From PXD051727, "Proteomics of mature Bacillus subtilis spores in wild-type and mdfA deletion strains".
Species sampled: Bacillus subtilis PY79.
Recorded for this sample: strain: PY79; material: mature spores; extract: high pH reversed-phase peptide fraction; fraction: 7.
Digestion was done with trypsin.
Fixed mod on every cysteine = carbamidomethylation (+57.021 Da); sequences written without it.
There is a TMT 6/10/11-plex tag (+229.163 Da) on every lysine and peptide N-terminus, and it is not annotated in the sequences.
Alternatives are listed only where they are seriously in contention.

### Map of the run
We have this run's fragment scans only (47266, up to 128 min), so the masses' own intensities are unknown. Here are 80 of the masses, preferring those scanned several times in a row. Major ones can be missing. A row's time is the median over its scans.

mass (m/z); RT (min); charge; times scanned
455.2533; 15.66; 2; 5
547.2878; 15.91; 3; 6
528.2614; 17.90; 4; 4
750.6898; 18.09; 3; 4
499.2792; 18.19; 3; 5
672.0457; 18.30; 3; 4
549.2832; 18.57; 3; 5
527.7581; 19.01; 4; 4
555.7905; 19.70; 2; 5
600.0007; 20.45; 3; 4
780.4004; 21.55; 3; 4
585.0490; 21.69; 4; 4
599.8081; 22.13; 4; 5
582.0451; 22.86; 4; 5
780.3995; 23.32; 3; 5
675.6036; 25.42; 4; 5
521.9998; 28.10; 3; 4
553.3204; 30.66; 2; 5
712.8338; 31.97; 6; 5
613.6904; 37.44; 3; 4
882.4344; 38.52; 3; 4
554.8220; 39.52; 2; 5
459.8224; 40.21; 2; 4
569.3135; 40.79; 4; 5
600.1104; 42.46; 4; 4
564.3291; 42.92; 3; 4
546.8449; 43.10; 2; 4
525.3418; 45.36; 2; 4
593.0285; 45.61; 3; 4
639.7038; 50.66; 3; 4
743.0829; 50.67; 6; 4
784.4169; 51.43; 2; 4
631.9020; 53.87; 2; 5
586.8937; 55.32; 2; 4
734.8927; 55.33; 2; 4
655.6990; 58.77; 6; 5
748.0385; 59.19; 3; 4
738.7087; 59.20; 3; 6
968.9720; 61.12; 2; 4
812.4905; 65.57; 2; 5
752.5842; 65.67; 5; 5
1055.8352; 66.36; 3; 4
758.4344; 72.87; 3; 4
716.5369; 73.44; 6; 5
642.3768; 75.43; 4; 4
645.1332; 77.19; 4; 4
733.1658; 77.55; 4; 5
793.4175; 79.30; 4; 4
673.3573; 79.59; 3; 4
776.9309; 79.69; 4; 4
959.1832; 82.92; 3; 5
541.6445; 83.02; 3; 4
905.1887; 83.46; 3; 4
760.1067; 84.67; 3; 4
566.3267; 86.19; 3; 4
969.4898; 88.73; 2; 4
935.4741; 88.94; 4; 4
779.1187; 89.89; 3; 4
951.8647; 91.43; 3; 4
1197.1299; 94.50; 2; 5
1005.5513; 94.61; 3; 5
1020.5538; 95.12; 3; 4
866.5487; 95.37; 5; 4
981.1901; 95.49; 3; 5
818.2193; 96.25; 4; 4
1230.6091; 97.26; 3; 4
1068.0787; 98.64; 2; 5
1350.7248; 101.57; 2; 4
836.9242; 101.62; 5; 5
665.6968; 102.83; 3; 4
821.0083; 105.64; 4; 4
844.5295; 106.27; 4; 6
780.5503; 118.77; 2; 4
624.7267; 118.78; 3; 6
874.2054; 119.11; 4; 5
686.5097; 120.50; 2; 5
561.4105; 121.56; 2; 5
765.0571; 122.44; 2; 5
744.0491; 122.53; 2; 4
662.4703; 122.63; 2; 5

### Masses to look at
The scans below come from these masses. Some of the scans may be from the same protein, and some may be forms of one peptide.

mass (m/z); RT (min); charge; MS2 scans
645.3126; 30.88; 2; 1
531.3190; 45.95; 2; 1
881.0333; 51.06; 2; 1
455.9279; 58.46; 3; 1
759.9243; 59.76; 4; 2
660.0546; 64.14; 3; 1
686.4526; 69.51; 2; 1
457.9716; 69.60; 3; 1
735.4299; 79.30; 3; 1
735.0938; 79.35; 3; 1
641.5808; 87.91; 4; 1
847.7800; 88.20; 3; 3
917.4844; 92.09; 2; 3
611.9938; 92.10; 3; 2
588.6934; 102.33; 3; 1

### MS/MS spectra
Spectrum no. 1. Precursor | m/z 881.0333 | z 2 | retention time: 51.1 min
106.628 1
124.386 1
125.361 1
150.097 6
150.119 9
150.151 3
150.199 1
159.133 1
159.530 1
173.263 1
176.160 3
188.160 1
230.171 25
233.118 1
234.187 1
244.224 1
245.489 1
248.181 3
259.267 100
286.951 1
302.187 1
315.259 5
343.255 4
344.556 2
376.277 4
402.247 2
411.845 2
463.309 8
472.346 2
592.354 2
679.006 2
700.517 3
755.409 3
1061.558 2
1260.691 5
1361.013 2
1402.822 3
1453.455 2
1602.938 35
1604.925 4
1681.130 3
Proposed peptides: {"LKGTFYESK picked at isotope +1": "fairly high"}
From: D-alanyl-D-alanine carboxypeptidase DacB (dacB, P35150)
Assignments: 376.277 -> y1; 463.309 -> y2; 592.354 -> y3; 755.409 -> y4; 343.255 -> b1; 700.517 -> b2; 315.259 -> a1; 230.171 -> whole tag

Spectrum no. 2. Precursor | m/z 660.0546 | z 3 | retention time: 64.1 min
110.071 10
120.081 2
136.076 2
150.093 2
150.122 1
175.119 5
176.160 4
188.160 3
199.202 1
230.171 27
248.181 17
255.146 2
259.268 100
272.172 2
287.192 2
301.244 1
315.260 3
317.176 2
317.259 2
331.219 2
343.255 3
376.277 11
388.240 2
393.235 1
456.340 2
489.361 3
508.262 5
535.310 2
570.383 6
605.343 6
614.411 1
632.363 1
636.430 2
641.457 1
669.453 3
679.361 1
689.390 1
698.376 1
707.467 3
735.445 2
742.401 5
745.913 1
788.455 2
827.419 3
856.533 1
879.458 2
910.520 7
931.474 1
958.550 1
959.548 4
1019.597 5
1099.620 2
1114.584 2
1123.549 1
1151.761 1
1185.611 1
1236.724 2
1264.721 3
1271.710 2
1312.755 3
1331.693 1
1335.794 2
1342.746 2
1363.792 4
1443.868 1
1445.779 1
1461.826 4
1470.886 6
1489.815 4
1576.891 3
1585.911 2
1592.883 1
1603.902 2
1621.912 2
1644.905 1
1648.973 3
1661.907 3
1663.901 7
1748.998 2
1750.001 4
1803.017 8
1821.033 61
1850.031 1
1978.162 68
Proposed peptides: {"GTFYESKAFIK": "fairly high"}
From: D-alanyl-D-alanine carboxypeptidase DacB (dacB, P35150)
Assignments: 376.277 -> y1; 489.361 -> y2; 636.430 -> y3; 707.467 -> y4; 1151.761 -> y6; 1443.868 -> y8; 287.192 -> b1; 388.240 -> b2; 535.310 -> b3; 698.376 -> b4; 827.419 -> b5; 1271.710 -> b7; 1342.746 -> b8; 1489.815 -> b9; 1461.826 -> a9; 1978.162 -> prec; 120.081 -> immonium F; 136.076 -> immonium Y; 230.171 -> whole tag
Likely interfering peptide: LINVWGADHHGYIPR, charge 3, m/z 659.70; its peaks: 175.119 -> y1; 272.172 -> y2; 456.340 -> b2; 570.383 -> b3; 605.343 -> y5; 669.453 -> b4; 742.401 -> y6; 879.458 -> y7

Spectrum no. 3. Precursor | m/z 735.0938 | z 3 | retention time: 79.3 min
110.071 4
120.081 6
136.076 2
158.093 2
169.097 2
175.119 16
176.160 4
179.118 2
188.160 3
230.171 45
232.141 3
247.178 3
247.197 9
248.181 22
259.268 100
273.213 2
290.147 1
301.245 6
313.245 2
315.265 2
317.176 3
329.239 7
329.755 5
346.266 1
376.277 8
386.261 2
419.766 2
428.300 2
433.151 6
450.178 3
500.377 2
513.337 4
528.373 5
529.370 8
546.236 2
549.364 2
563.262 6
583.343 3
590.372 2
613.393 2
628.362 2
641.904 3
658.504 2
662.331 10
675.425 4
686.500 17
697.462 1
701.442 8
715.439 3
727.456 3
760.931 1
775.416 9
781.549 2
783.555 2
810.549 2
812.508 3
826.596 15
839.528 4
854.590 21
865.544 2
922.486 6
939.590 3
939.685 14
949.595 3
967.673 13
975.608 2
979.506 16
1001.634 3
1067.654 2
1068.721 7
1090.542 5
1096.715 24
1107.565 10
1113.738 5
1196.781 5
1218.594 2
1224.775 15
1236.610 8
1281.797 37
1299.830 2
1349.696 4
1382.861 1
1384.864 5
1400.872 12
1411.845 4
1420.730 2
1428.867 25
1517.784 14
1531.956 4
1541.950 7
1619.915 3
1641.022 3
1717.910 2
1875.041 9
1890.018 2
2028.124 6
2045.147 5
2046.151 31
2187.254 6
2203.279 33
Proposed peptides: {"VKPALEQGFIVLCDR": "high"}
From: Thymidylate kinase (tmk, P37537)
Assignments: 175.119 -> y1; 290.147 -> y2; 450.178 -> y3; 563.262 -> y4; 662.331 -> y5; 775.416 -> y6; 922.486 -> y7; 979.506 -> y8; 1107.565 -> y9; 1236.610 -> y10; 1349.696 -> y11; 1420.730 -> y12; 1517.784 -> y13; 1875.041 -> y14; 329.239 -> b1; 686.500 -> b2; 783.555 -> b3; 854.590 -> b4; 967.673 -> b5; 1096.715 -> b6; 1224.775 -> b7; 1281.797 -> b8; 1428.867 -> b9; 1541.950 -> b10; 1641.022 -> b11; 158.093 -> y1-NH3; 433.151 -> y3-NH3; 546.236 -> y4-NH3; 1090.542 -> y9-NH3; 1218.594 -> y10-H2O; 1411.845 -> b9-NH3; 301.245 -> a1; 658.504 -> a2; 826.596 -> a4; 939.685 -> a5; 1068.721 -> a6; 1196.781 -> a7; 1400.872 -> a9; 2203.279 -> prec; 169.097 -> int(PA); 120.081 -> immonium F; 230.171 -> whole tag

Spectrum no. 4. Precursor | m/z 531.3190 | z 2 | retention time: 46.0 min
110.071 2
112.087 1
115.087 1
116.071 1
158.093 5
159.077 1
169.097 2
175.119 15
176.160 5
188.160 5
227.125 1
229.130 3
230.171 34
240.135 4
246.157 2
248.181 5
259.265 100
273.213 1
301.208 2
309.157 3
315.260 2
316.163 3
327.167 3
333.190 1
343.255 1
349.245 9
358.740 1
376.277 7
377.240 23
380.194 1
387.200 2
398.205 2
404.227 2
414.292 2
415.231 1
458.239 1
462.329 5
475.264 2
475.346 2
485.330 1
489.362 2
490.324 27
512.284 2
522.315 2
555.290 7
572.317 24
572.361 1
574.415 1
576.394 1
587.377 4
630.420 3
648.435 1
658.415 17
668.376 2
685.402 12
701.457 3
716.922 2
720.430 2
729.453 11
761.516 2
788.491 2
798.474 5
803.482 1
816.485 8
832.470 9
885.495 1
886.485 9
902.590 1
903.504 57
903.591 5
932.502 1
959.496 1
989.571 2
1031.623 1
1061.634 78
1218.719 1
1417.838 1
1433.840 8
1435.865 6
Proposed peptides: {"FLPAASAR": "high"}
From: tRNA(Met) cytidine acetate ligase (tmcAL, O34513)
Assignments: 175.119 -> y1; 246.157 -> y2; 333.190 -> y3; 404.227 -> y4; 475.264 -> y5; 572.317 -> y6; 685.402 -> y7; 377.240 -> b1; 490.324 -> b2; 587.377 -> b3; 658.415 -> b4; 729.453 -> b5; 816.485 -> b6; 158.093 -> y1-NH3; 229.130 -> y2-NH3; 316.163 -> y3-NH3; 387.200 -> y4-NH3; 458.239 -> y5-NH3; 555.290 -> y6-NH3; 668.376 -> y7-NH3; 798.474 -> b6-H2O; 349.245 -> a1; 462.329 -> a2; 630.420 -> a4; 701.457 -> a5; 788.491 -> a6; 522.315 -> prec-H2O++; 1061.634 -> prec; 240.135 -> int(PAA); 327.167 -> int(PAAS); 398.205 -> int(PAASA); 112.087 -> immonium R-NH3; 230.171 -> whole tag

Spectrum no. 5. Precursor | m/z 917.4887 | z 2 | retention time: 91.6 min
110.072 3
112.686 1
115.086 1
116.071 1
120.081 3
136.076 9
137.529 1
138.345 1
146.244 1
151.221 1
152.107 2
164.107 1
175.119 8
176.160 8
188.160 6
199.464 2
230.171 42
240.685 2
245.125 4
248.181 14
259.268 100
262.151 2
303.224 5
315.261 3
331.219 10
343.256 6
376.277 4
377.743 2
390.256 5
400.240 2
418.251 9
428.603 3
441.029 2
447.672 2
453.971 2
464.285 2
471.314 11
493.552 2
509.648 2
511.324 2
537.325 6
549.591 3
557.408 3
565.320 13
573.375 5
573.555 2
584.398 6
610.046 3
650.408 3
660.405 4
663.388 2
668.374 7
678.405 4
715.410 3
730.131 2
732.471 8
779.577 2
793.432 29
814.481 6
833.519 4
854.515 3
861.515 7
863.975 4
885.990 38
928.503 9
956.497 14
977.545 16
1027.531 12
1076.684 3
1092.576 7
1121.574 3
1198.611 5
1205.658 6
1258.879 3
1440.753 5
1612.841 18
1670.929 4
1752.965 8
Proposed peptides: {"TSFLDYAM[Oxidation]SVIVSR": "high"}
From: DNA gyrase subunit A (gyrA, P05653)
Assignments: 175.119 -> y1; 262.151 -> y2; 573.375 -> y5; 660.405 -> y6; 331.219 -> b1; 418.251 -> b2; 565.320 -> b3; 678.405 -> b4; 793.432 -> b5; 956.497 -> b6; 1027.531 -> b7; 245.125 -> y2-NH3; 814.481 -> y8-CH4SO; 977.545 -> y9-CH4SO; 1092.576 -> y10-CH4SO; 1205.658 -> y11-CH4SO; 400.240 -> b2-H2O; 303.224 -> a1; 390.256 -> a2; 537.325 -> a3; 650.408 -> a4; 928.503 -> a6; 120.081 -> immonium F; 136.076 -> immonium Y; 230.171 -> whole tag

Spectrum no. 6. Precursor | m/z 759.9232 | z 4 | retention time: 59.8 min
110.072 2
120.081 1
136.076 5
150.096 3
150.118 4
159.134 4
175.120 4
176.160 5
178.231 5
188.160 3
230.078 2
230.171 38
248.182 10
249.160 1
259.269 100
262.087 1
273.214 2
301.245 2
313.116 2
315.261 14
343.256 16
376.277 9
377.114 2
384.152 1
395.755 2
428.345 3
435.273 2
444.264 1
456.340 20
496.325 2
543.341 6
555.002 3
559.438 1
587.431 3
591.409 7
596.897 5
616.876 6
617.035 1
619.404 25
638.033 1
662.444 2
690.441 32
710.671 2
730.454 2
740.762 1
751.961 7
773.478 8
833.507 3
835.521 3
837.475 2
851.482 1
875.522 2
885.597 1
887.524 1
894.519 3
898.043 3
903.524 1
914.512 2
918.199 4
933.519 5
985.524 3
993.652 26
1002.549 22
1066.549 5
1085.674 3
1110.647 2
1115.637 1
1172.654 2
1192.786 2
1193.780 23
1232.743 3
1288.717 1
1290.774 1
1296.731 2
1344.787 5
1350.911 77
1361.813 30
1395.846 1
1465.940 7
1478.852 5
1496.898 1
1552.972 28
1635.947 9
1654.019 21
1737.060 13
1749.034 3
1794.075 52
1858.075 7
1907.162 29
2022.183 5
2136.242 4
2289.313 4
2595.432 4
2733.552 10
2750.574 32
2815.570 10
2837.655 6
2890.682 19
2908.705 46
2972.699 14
Proposed peptides: {"ILYAM[Oxidation]NDLGM[Oxidation]TSDKPYKK": "fairly high"}
From: DNA gyrase subunit A (gyrA, P05653)
Assignments: 376.277 -> y1; 993.652 -> y4; 1350.911 -> y5; 1465.940 -> y6; 1552.972 -> y7; 1654.019 -> y8; 1858.075 -> y10; 343.256 -> b1; 456.340 -> b2; 619.404 -> b3; 690.441 -> b4; 837.475 -> b5; 1066.549 -> b7; 1737.060 -> y9-CH4SO; 1794.075 -> y10-CH4SO; 1907.162 -> y11-CH4SO; 2022.183 -> y12-CH4SO; 2136.242 -> y13-CH4SO; 773.478 -> b5-CH4SO; 887.524 -> b6-CH4SO; 1002.549 -> b7-CH4SO; 1115.637 -> b8-CH4SO; 1172.654 -> b9-CH4SO; 315.261 -> a1; 428.345 -> a2; 591.409 -> a3; 662.444 -> a4; 377.114 -> int(M[Oxidation]ND); 136.076 -> immonium Y; 230.171 -> whole tag

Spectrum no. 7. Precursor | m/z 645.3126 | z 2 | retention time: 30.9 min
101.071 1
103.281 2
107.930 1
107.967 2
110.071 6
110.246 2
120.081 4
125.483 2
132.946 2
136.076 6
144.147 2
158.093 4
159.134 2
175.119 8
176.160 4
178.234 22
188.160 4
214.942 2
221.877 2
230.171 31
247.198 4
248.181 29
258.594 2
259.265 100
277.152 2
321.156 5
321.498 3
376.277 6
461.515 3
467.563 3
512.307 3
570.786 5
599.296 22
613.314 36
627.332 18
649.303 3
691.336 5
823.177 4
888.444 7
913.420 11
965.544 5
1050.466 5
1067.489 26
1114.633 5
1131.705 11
Proposed peptides: {"M[Oxidation]AQDFNYR": "fairly high"}
From: DNA gyrase subunit A (gyrA, P05653)
Assignments: 175.119 -> y1; 599.296 -> y4; 913.420 -> y7; 691.336 -> b4; 158.093 -> y1-NH3; 321.156 -> y2-NH3; 512.307 -> b3-CH4SO; 627.332 -> b4-CH4SO; 888.444 -> b6-CH4SO; 613.314 -> prec-CH4SO++; 101.071 -> immonium Q; 120.081 -> immonium F; 136.076 -> immonium Y; 230.171 -> whole tag

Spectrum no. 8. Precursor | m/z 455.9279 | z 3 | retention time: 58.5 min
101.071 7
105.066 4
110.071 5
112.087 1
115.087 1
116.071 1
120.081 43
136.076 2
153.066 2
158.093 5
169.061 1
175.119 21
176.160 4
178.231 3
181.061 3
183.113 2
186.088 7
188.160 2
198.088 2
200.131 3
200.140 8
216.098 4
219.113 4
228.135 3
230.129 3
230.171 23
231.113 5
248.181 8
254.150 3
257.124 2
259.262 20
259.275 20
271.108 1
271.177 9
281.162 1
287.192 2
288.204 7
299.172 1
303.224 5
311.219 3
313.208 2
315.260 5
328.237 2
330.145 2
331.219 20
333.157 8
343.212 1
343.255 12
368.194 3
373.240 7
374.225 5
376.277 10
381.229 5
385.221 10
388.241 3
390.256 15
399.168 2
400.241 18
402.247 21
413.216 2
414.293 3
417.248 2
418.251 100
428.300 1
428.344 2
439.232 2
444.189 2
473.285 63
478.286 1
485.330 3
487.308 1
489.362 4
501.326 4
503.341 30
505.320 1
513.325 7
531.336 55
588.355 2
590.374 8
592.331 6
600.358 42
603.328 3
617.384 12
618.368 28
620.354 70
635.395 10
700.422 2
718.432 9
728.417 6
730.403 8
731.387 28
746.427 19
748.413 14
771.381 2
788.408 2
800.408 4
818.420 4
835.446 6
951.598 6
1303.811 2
Proposed peptides: {"TSLSQFANIR": "high"}
From: DNA gyrase subunit A (gyrA, P05653)
Assignments: 175.119 -> y1; 288.204 -> y2; 402.247 -> y3; 473.285 -> y4; 620.354 -> y5; 748.413 -> y6; 835.446 -> y7; 331.219 -> b1; 418.251 -> b2; 531.336 -> b3; 618.368 -> b4; 746.427 -> b5; 158.093 -> y1-NH3; 271.177 -> y2-NH3; 385.221 -> y3-NH3; 603.328 -> y5-NH3; 731.387 -> y6-NH3; 818.420 -> y7-NH3; 400.241 -> b2-H2O; 513.325 -> b3-H2O; 600.358 -> b4-H2O; 728.417 -> b5-H2O; 303.224 -> a1; 390.256 -> a2; 503.341 -> a3; 590.374 -> a4; 718.432 -> a5; 186.088 -> int(AN); 198.088 -> int(SQ-H2O); 200.140 -> int(NI-CO); 216.098 -> int(SQ); 219.113 -> int(FA); 228.135 -> int(NI); 299.172 -> int(ANI); 333.157 -> int(FAN); 101.071 -> immonium Q; 112.087 -> immonium R-NH3; 120.081 -> immonium F; 230.171 -> whole tag

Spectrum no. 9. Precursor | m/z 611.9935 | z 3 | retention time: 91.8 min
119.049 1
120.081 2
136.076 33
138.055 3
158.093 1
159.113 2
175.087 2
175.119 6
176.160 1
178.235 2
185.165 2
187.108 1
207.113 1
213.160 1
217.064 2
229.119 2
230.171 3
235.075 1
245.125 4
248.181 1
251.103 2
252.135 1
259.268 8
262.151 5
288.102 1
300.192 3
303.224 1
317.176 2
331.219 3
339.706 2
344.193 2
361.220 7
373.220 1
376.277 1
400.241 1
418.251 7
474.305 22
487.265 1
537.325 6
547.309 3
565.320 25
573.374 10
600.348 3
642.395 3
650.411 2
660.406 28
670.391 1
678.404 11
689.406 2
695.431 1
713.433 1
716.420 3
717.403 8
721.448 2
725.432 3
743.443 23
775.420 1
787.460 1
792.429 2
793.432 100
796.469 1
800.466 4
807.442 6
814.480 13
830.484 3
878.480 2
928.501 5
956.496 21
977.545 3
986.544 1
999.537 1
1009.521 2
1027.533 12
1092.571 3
Same neutral mass as scan 5, at another charge and at about the same time. The peaks in common include scan 5's b4, b5, b6, b7, y1, y2, y5 and y6.
Proposed peptides: {"TSFLDYAM[Oxidation]SVIVSR": "high"}
From: DNA gyrase subunit A (gyrA, P05653)
Assignments: 175.119 -> y1; 262.151 -> y2; 361.220 -> y3; 474.305 -> y4; 573.374 -> y5; 660.406 -> y6; 807.442 -> y7; 878.480 -> y8; 331.219 -> b1; 418.251 -> b2; 565.320 -> b3; 678.404 -> b4; 793.432 -> b5; 956.496 -> b6; 1027.533 -> b7; 158.093 -> y1-NH3; 245.125 -> y2-NH3; 344.193 -> y3-NH3; 642.395 -> y6-H2O; 743.443 -> y7-CH4SO; 814.480 -> y8-CH4SO; 977.545 -> y9-CH4SO; 1092.571 -> y10-CH4SO; 400.241 -> b2-H2O; 547.309 -> b3-H2O; 775.420 -> b5-H2O; 1009.521 -> b7-H2O; 303.224 -> a1; 537.325 -> a3; 650.411 -> a4; 928.501 -> a6; 999.537 -> a7; 159.113 -> int(SV-CO); 185.165 -> int(VI-CO); 187.108 -> int(SV); 213.160 -> int(VI); 217.064 -> int(M[Oxidation]S-H2O); 229.119 -> int(LD); 235.075 -> int(M[Oxidation]S); 300.192 -> int(SVI); 120.081 -> immonium F; 136.076 -> immonium Y; 230.171 -> whole tag

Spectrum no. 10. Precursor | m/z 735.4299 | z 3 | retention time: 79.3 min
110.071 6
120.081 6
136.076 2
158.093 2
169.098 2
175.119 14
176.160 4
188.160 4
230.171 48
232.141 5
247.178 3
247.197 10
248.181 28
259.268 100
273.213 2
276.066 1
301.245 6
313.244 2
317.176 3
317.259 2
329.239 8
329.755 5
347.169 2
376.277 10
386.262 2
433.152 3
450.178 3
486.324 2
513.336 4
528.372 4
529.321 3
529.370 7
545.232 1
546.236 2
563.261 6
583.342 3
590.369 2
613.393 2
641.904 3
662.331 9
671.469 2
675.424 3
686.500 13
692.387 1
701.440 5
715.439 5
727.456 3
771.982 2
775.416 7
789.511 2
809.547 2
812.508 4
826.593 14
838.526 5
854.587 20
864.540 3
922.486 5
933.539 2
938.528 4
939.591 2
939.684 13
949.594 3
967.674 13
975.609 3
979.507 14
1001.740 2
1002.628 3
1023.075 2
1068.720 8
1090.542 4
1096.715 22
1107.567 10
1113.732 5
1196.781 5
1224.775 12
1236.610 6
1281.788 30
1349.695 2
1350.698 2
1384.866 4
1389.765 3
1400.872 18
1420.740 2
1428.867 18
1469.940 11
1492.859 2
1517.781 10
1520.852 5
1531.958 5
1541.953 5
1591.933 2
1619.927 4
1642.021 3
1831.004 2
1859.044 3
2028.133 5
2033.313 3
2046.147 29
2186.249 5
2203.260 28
Proposed peptides: {"VKPALEQGFIVLCDR picked at isotope +1": "high"}
From: Thymidylate kinase (tmk, P37537)
Assignments: 175.119 -> y1; 450.178 -> y3; 563.261 -> y4; 662.331 -> y5; 775.416 -> y6; 922.486 -> y7; 979.507 -> y8; 1107.567 -> y9; 1236.610 -> y10; 1349.695 -> y11; 1420.740 -> y12; 1517.781 -> y13; 329.239 -> b1; 686.500 -> b2; 854.587 -> b4; 967.674 -> b5; 1096.715 -> b6; 1224.775 -> b7; 1281.788 -> b8; 1428.867 -> b9; 1541.953 -> b10; 158.093 -> y1-NH3; 433.152 -> y3-NH3; 546.236 -> y4-NH3; 1090.542 -> y9-NH3; 301.245 -> a1; 826.593 -> a4; 939.684 -> a5; 1068.720 -> a6; 1196.781 -> a7; 1400.872 -> a9; 120.081 -> immonium F; 230.171 -> whole tag; 1350.698 -> y11 isotope

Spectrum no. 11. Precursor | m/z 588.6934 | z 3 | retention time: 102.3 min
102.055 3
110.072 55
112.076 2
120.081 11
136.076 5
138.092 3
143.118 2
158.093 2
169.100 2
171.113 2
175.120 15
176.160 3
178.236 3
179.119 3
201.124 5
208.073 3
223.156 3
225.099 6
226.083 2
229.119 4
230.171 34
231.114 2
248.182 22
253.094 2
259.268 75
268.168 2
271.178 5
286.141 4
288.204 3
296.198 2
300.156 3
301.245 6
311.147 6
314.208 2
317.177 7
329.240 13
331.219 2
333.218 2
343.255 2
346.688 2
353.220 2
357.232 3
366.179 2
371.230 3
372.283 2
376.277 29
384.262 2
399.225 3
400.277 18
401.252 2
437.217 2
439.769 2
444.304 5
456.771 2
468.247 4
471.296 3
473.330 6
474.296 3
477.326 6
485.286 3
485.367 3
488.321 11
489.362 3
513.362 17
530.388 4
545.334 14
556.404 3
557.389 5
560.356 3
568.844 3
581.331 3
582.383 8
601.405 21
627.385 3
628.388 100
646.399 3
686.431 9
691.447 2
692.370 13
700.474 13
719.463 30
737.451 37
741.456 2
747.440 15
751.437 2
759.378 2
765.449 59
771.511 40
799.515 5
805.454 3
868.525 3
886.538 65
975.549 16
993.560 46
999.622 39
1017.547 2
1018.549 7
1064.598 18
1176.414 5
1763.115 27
Proposed peptides: {"VALDHLDAVISLIR": "high"}
From: DNA gyrase subunit A (gyrA, P05653)
Assignments: 175.120 -> y1; 288.204 -> y2; 488.321 -> y4; 601.405 -> y5; 700.474 -> y6; 771.511 -> y7; 886.538 -> y8; 999.622 -> y9; 568.844 -> y10++; 329.240 -> b1; 400.277 -> b2; 513.362 -> b3; 628.388 -> b4; 765.449 -> b5; 439.769 -> b6++; 993.560 -> b7; 1064.598 -> b8; 158.093 -> y1-NH3; 271.178 -> y2-NH3; 384.262 -> y3-NH3; 471.296 -> y4-NH3; 868.525 -> y8-H2O; 747.440 -> b5-H2O; 975.549 -> b7-H2O; 301.245 -> a1; 372.283 -> a2; 485.367 -> a3; 737.451 -> a5; 143.118 -> int(AV-CO); 171.113 -> int(AV); 201.124 -> int(IS); 225.099 -> int(DH-CO); 229.119 -> int(LD); 253.094 -> int(DH); 286.141 -> int(DAV); 296.198 -> int(ISL-H2O); 300.156 -> int(ALD); 314.208 -> int(ISL); 366.179 -> int(LDH); 371.230 -> int(AVIS); 399.225 -> int(LDAV); 437.217 -> int(ALDH); 110.072 -> immonium H; 230.171 -> whole tag

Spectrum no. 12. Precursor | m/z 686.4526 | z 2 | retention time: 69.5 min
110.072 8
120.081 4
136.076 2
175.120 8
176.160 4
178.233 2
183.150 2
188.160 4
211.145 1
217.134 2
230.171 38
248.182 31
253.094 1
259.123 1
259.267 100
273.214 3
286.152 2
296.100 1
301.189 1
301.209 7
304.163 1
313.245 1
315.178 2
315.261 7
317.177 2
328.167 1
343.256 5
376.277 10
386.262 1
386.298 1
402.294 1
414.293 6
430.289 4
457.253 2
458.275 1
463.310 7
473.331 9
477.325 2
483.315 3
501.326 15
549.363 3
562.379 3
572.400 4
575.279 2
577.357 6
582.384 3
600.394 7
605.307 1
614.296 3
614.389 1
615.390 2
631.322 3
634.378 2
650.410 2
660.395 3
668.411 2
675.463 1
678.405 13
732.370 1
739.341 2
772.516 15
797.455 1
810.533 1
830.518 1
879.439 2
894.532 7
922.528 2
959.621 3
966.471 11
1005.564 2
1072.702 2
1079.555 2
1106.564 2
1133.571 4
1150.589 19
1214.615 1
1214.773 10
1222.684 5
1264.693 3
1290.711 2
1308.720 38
Proposed peptides: {"ALSVPLVSK": "high"}
From: tRNA(Met) cytidine acetate ligase (tmcAL, O34513)
Assignments: 376.277 -> y1; 463.310 -> y2; 562.379 -> y3; 675.463 -> y4; 772.516 -> y5; 301.209 -> b1; 414.293 -> b2; 501.326 -> b3; 600.394 -> b4; 810.533 -> b6; 483.315 -> b3-H2O; 582.384 -> b4-H2O; 273.214 -> a1; 386.298 -> a2; 473.331 -> a3; 572.400 -> a4; 230.171 -> whole tag

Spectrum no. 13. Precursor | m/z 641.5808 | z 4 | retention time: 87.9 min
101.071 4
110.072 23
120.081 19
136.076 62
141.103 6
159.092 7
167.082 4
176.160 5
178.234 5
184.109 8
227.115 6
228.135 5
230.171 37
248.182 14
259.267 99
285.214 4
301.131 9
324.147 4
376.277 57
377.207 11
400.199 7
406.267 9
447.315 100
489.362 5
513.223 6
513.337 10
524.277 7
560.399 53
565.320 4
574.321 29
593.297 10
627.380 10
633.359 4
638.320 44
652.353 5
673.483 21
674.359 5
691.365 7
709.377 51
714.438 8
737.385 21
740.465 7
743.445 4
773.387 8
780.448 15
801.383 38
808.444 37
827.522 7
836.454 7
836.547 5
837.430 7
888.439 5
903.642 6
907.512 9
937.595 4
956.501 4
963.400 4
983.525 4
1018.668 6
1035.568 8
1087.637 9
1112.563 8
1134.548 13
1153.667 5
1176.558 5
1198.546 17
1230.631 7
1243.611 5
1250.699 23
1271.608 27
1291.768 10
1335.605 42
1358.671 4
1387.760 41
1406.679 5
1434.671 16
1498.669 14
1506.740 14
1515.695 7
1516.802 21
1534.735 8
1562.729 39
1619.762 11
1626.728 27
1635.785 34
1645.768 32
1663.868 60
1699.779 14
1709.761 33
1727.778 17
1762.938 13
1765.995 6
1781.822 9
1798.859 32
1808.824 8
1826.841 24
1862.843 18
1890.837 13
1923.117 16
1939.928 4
Proposed peptides: {"M[Oxidation]FNYVFEHYQTYLIAK, carrying a sodium ion in place of a proton (+21.982 Da) at an undetermined site": "fairly high"}
From: D-alanyl-D-alanine carboxypeptidase DacB (dacB, P35150)
Assignments: 376.277 -> y1; 447.315 -> y2; 560.399 -> y3; 673.483 -> y4; 836.547 -> y5; 937.595 -> y6; 1516.802 -> y10; 1663.868 -> y11; 1762.938 -> y12; 377.207 -> b1; 524.277 -> b2; 638.320 -> b3; 801.383 -> b4; 1198.546 -> b7; 1335.605 -> b8; 1498.669 -> b9; 1626.728 -> b10; 1727.778 -> b11; 1890.837 -> b12; 574.321 -> b3-CH4SO; 737.385 -> b4-CH4SO; 836.454 -> b5-CH4SO; 983.525 -> b6-CH4SO; 1134.548 -> b7-CH4SO; 1271.608 -> b8-CH4SO; 1434.671 -> b9-CH4SO; 1562.729 -> b10-CH4SO; 1709.761 -> b11-H2O; 1826.841 -> b12-CH4SO; 1939.928 -> b13-CH4SO; 773.387 -> a4; 1699.779 -> a11; 1862.843 -> a12; 301.131 -> int(HY); 101.071 -> immonium Q; 110.072 -> immonium H; 120.081 -> immonium F; 136.076 -> immonium Y; 230.171 -> whole tag

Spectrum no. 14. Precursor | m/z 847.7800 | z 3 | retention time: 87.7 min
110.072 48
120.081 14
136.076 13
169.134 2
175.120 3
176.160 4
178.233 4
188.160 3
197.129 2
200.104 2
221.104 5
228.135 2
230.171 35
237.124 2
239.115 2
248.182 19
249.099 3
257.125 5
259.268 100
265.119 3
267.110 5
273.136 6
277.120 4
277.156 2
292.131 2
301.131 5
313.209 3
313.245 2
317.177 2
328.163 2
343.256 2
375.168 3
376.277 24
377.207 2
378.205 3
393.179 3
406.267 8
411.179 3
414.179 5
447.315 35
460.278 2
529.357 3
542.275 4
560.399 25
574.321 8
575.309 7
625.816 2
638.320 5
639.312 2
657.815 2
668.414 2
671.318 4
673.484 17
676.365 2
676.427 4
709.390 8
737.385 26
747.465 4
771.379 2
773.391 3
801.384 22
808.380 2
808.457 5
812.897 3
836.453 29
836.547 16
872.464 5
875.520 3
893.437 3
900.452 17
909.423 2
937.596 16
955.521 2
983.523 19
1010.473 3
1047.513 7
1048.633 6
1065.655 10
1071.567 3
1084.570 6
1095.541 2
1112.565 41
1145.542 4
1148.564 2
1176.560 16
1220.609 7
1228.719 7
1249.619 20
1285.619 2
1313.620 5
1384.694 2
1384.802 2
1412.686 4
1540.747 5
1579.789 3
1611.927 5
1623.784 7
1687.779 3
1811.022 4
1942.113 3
Against scan 13, this peptide measures about 21.98 Da lighter. The peaks in common include that scan's b3, b4, y1, y2, y3, y4, y5 and y6. Moved by the same mass: that scan's b7 to 1176.560, b8 to 1313.620.
Proposed peptides: {"M[Oxidation]FNYVFEHYQTYLIAK": "high"}
From: D-alanyl-D-alanine carboxypeptidase DacB (dacB, P35150)
Assignments: 376.277 -> y1; 447.315 -> y2; 560.399 -> y3; 673.484 -> y4; 836.547 -> y5; 937.596 -> y6; 1065.655 -> y7; 1228.719 -> y8; 377.207 -> b1; 638.320 -> b3; 801.384 -> b4; 900.452 -> b5; 1047.513 -> b6; 1176.560 -> b7; 1313.620 -> b8; 1048.633 -> y7-NH3; 460.278 -> b2-CH4SO; 574.321 -> b3-CH4SO; 737.385 -> b4-CH4SO; 836.453 -> b5-CH4SO; 983.523 -> b6-CH4SO; 1112.565 -> b7-CH4SO; 1249.619 -> b8-CH4SO; 1412.686 -> b9-CH4SO; 1540.747 -> b10-CH4SO; 1687.779 -> b11-H2O; 773.391 -> a4; 1148.564 -> a7; 375.168 -> int(YQT-H2O); 378.205 -> int(TYL); 393.179 -> int(YQT); 414.179 -> int(FEH); 110.072 -> immonium H; 120.081 -> immonium F; 136.076 -> immonium Y; 230.171 -> whole tag

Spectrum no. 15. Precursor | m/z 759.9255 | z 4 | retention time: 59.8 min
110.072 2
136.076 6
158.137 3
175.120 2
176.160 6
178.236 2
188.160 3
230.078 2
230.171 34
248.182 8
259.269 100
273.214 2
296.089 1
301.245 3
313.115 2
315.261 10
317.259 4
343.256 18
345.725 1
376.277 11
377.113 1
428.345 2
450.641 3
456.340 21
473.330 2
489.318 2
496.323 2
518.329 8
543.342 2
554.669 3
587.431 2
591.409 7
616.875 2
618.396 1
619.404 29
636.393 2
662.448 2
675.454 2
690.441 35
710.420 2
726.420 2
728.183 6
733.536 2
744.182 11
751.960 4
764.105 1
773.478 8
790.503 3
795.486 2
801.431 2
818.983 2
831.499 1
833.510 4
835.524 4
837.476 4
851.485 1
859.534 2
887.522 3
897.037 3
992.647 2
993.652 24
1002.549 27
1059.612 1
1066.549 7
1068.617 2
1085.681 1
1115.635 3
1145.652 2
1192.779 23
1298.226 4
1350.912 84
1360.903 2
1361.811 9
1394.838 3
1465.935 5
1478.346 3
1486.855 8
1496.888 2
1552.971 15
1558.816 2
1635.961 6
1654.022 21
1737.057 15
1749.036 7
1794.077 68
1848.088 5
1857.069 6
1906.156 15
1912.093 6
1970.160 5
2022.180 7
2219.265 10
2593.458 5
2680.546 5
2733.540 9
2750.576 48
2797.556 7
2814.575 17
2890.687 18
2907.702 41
The same precursor as scan 6 and at about the same time. Recurring here: that scan's b5, b7, y1, y4, y5, y6, y7 and y8.
Proposed peptides: {"ILYAM[Oxidation]NDLGM[Oxidation]TSDKPYKK": "high"}
From: DNA gyrase subunit A (gyrA, P05653)
Assignments: 376.277 -> y1; 733.536 -> y2; 993.652 -> y4; 1350.912 -> y5; 1465.935 -> y6; 489.318 -> y6+++; 1552.971 -> y7; 518.329 -> y7+++; 1654.022 -> y8; 343.256 -> b1; 456.340 -> b2; 619.404 -> b3; 690.441 -> b4; 837.476 -> b5; 1066.549 -> b7; 1737.057 -> y9-CH4SO; 1794.077 -> y10-CH4SO; 2022.180 -> y12-CH4SO; 773.478 -> b5-CH4SO; 887.522 -> b6-CH4SO; 1002.549 -> b7-CH4SO; 1115.635 -> b8-CH4SO; 315.261 -> a1; 428.345 -> a2; 591.409 -> a3; 662.448 -> a4; 377.113 -> int(M[Oxidation]ND); 136.076 -> immonium Y; 230.171 -> whole tag

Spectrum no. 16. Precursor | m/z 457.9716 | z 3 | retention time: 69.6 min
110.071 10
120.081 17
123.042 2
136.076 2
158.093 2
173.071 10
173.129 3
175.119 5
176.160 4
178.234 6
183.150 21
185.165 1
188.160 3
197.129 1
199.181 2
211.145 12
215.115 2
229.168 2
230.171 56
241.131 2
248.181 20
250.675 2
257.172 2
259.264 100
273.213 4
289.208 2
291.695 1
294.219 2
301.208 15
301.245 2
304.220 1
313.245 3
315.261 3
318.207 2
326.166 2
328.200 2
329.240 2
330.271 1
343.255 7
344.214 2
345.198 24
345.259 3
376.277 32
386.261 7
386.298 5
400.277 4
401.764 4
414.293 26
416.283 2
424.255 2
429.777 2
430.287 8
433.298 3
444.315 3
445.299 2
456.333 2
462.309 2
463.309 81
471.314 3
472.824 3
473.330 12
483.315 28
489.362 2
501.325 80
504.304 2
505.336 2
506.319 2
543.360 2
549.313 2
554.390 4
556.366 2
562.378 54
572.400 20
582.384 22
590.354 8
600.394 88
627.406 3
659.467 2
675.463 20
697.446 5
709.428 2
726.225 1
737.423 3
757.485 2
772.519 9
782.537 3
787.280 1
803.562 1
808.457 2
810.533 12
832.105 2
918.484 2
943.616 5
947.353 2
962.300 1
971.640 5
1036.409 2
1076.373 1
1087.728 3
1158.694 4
The same neutral mass as scan 12, in a different charge state and at about the same time. Recurring here: scan 12's b3, b4, b6, y1, y2, y3, y4 and y5.
Proposed peptides: {"ALSVPLVSK": "high"}
From: tRNA(Met) cytidine acetate ligase (tmcAL, O34513)
Assignments: 376.277 -> y1; 463.309 -> y2; 562.378 -> y3; 675.463 -> y4; 772.519 -> y5; 301.208 -> b1; 414.293 -> b2; 501.325 -> b3; 600.394 -> b4; 697.446 -> b5; 810.533 -> b6; 445.299 -> y2-H2O; 483.315 -> b3-H2O; 582.384 -> b4-H2O; 273.213 -> a1; 386.298 -> a2; 473.330 -> a3; 572.400 -> a4; 782.537 -> a6; 183.150 -> int(PL-CO); 197.129 -> int(VP); 211.145 -> int(PL); 230.171 -> whole tag

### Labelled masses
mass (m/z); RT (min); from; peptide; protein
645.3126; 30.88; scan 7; M[Oxidation]AQDFNYR; gyrA
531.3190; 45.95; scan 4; FLPAASAR; tmcAL
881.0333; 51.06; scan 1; LKGTFYESK picked at isotope +1; dacB
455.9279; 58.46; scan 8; TSLSQFANIR; gyrA
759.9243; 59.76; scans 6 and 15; ILYAM[Oxidation]NDLGM[Oxidation]TSDKPYKK; gyrA
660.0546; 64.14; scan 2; GTFYESKAFIK; dacB
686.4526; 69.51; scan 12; ALSVPLVSK; tmcAL
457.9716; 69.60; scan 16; ALSVPLVSK; tmcAL
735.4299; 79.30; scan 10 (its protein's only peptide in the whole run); VKPALEQGFIVLCDR picked at isotope +1; tmk (rests on one peptide)
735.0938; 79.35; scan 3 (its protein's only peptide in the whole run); VKPALEQGFIVLCDR; tmk (rests on one peptide)
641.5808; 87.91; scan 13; M[Oxidation]FNYVFEHYQTYLIAK with a sodium ion in place of a proton (+21.982 Da) (unlocalised); dacB
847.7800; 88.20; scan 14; M[Oxidation]FNYVFEHYQTYLIAK; dacB
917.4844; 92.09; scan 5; TSFLDYAM[Oxidation]SVIVSR; gyrA
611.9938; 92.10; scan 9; TSFLDYAM[Oxidation]SVIVSR; gyrA
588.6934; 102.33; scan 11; VALDHLDAVISLIR; gyrA

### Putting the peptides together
- Scans 1, 2, 13 and 14: 3 peptides of D-alanyl-D-alanine carboxypeptidase DacB (dacB, P35150). These scans cover residues 259-274 and 281-293 of its 382 residues.
- Scans 4, 12 and 16: 2 peptides of tRNA(Met) cytidine acetate ligase (tmcAL, O34513). These scans cover residues 225-232 and 354-362 of its 415 residues.
- Scans 5, 6, 7, 8, 9, 11 and 15: 5 peptides of DNA gyrase subunit A (gyrA, P05653). These scans cover residues 20-33, 49-66, 93-100, 385-398 and 625-634 of its 821 residues.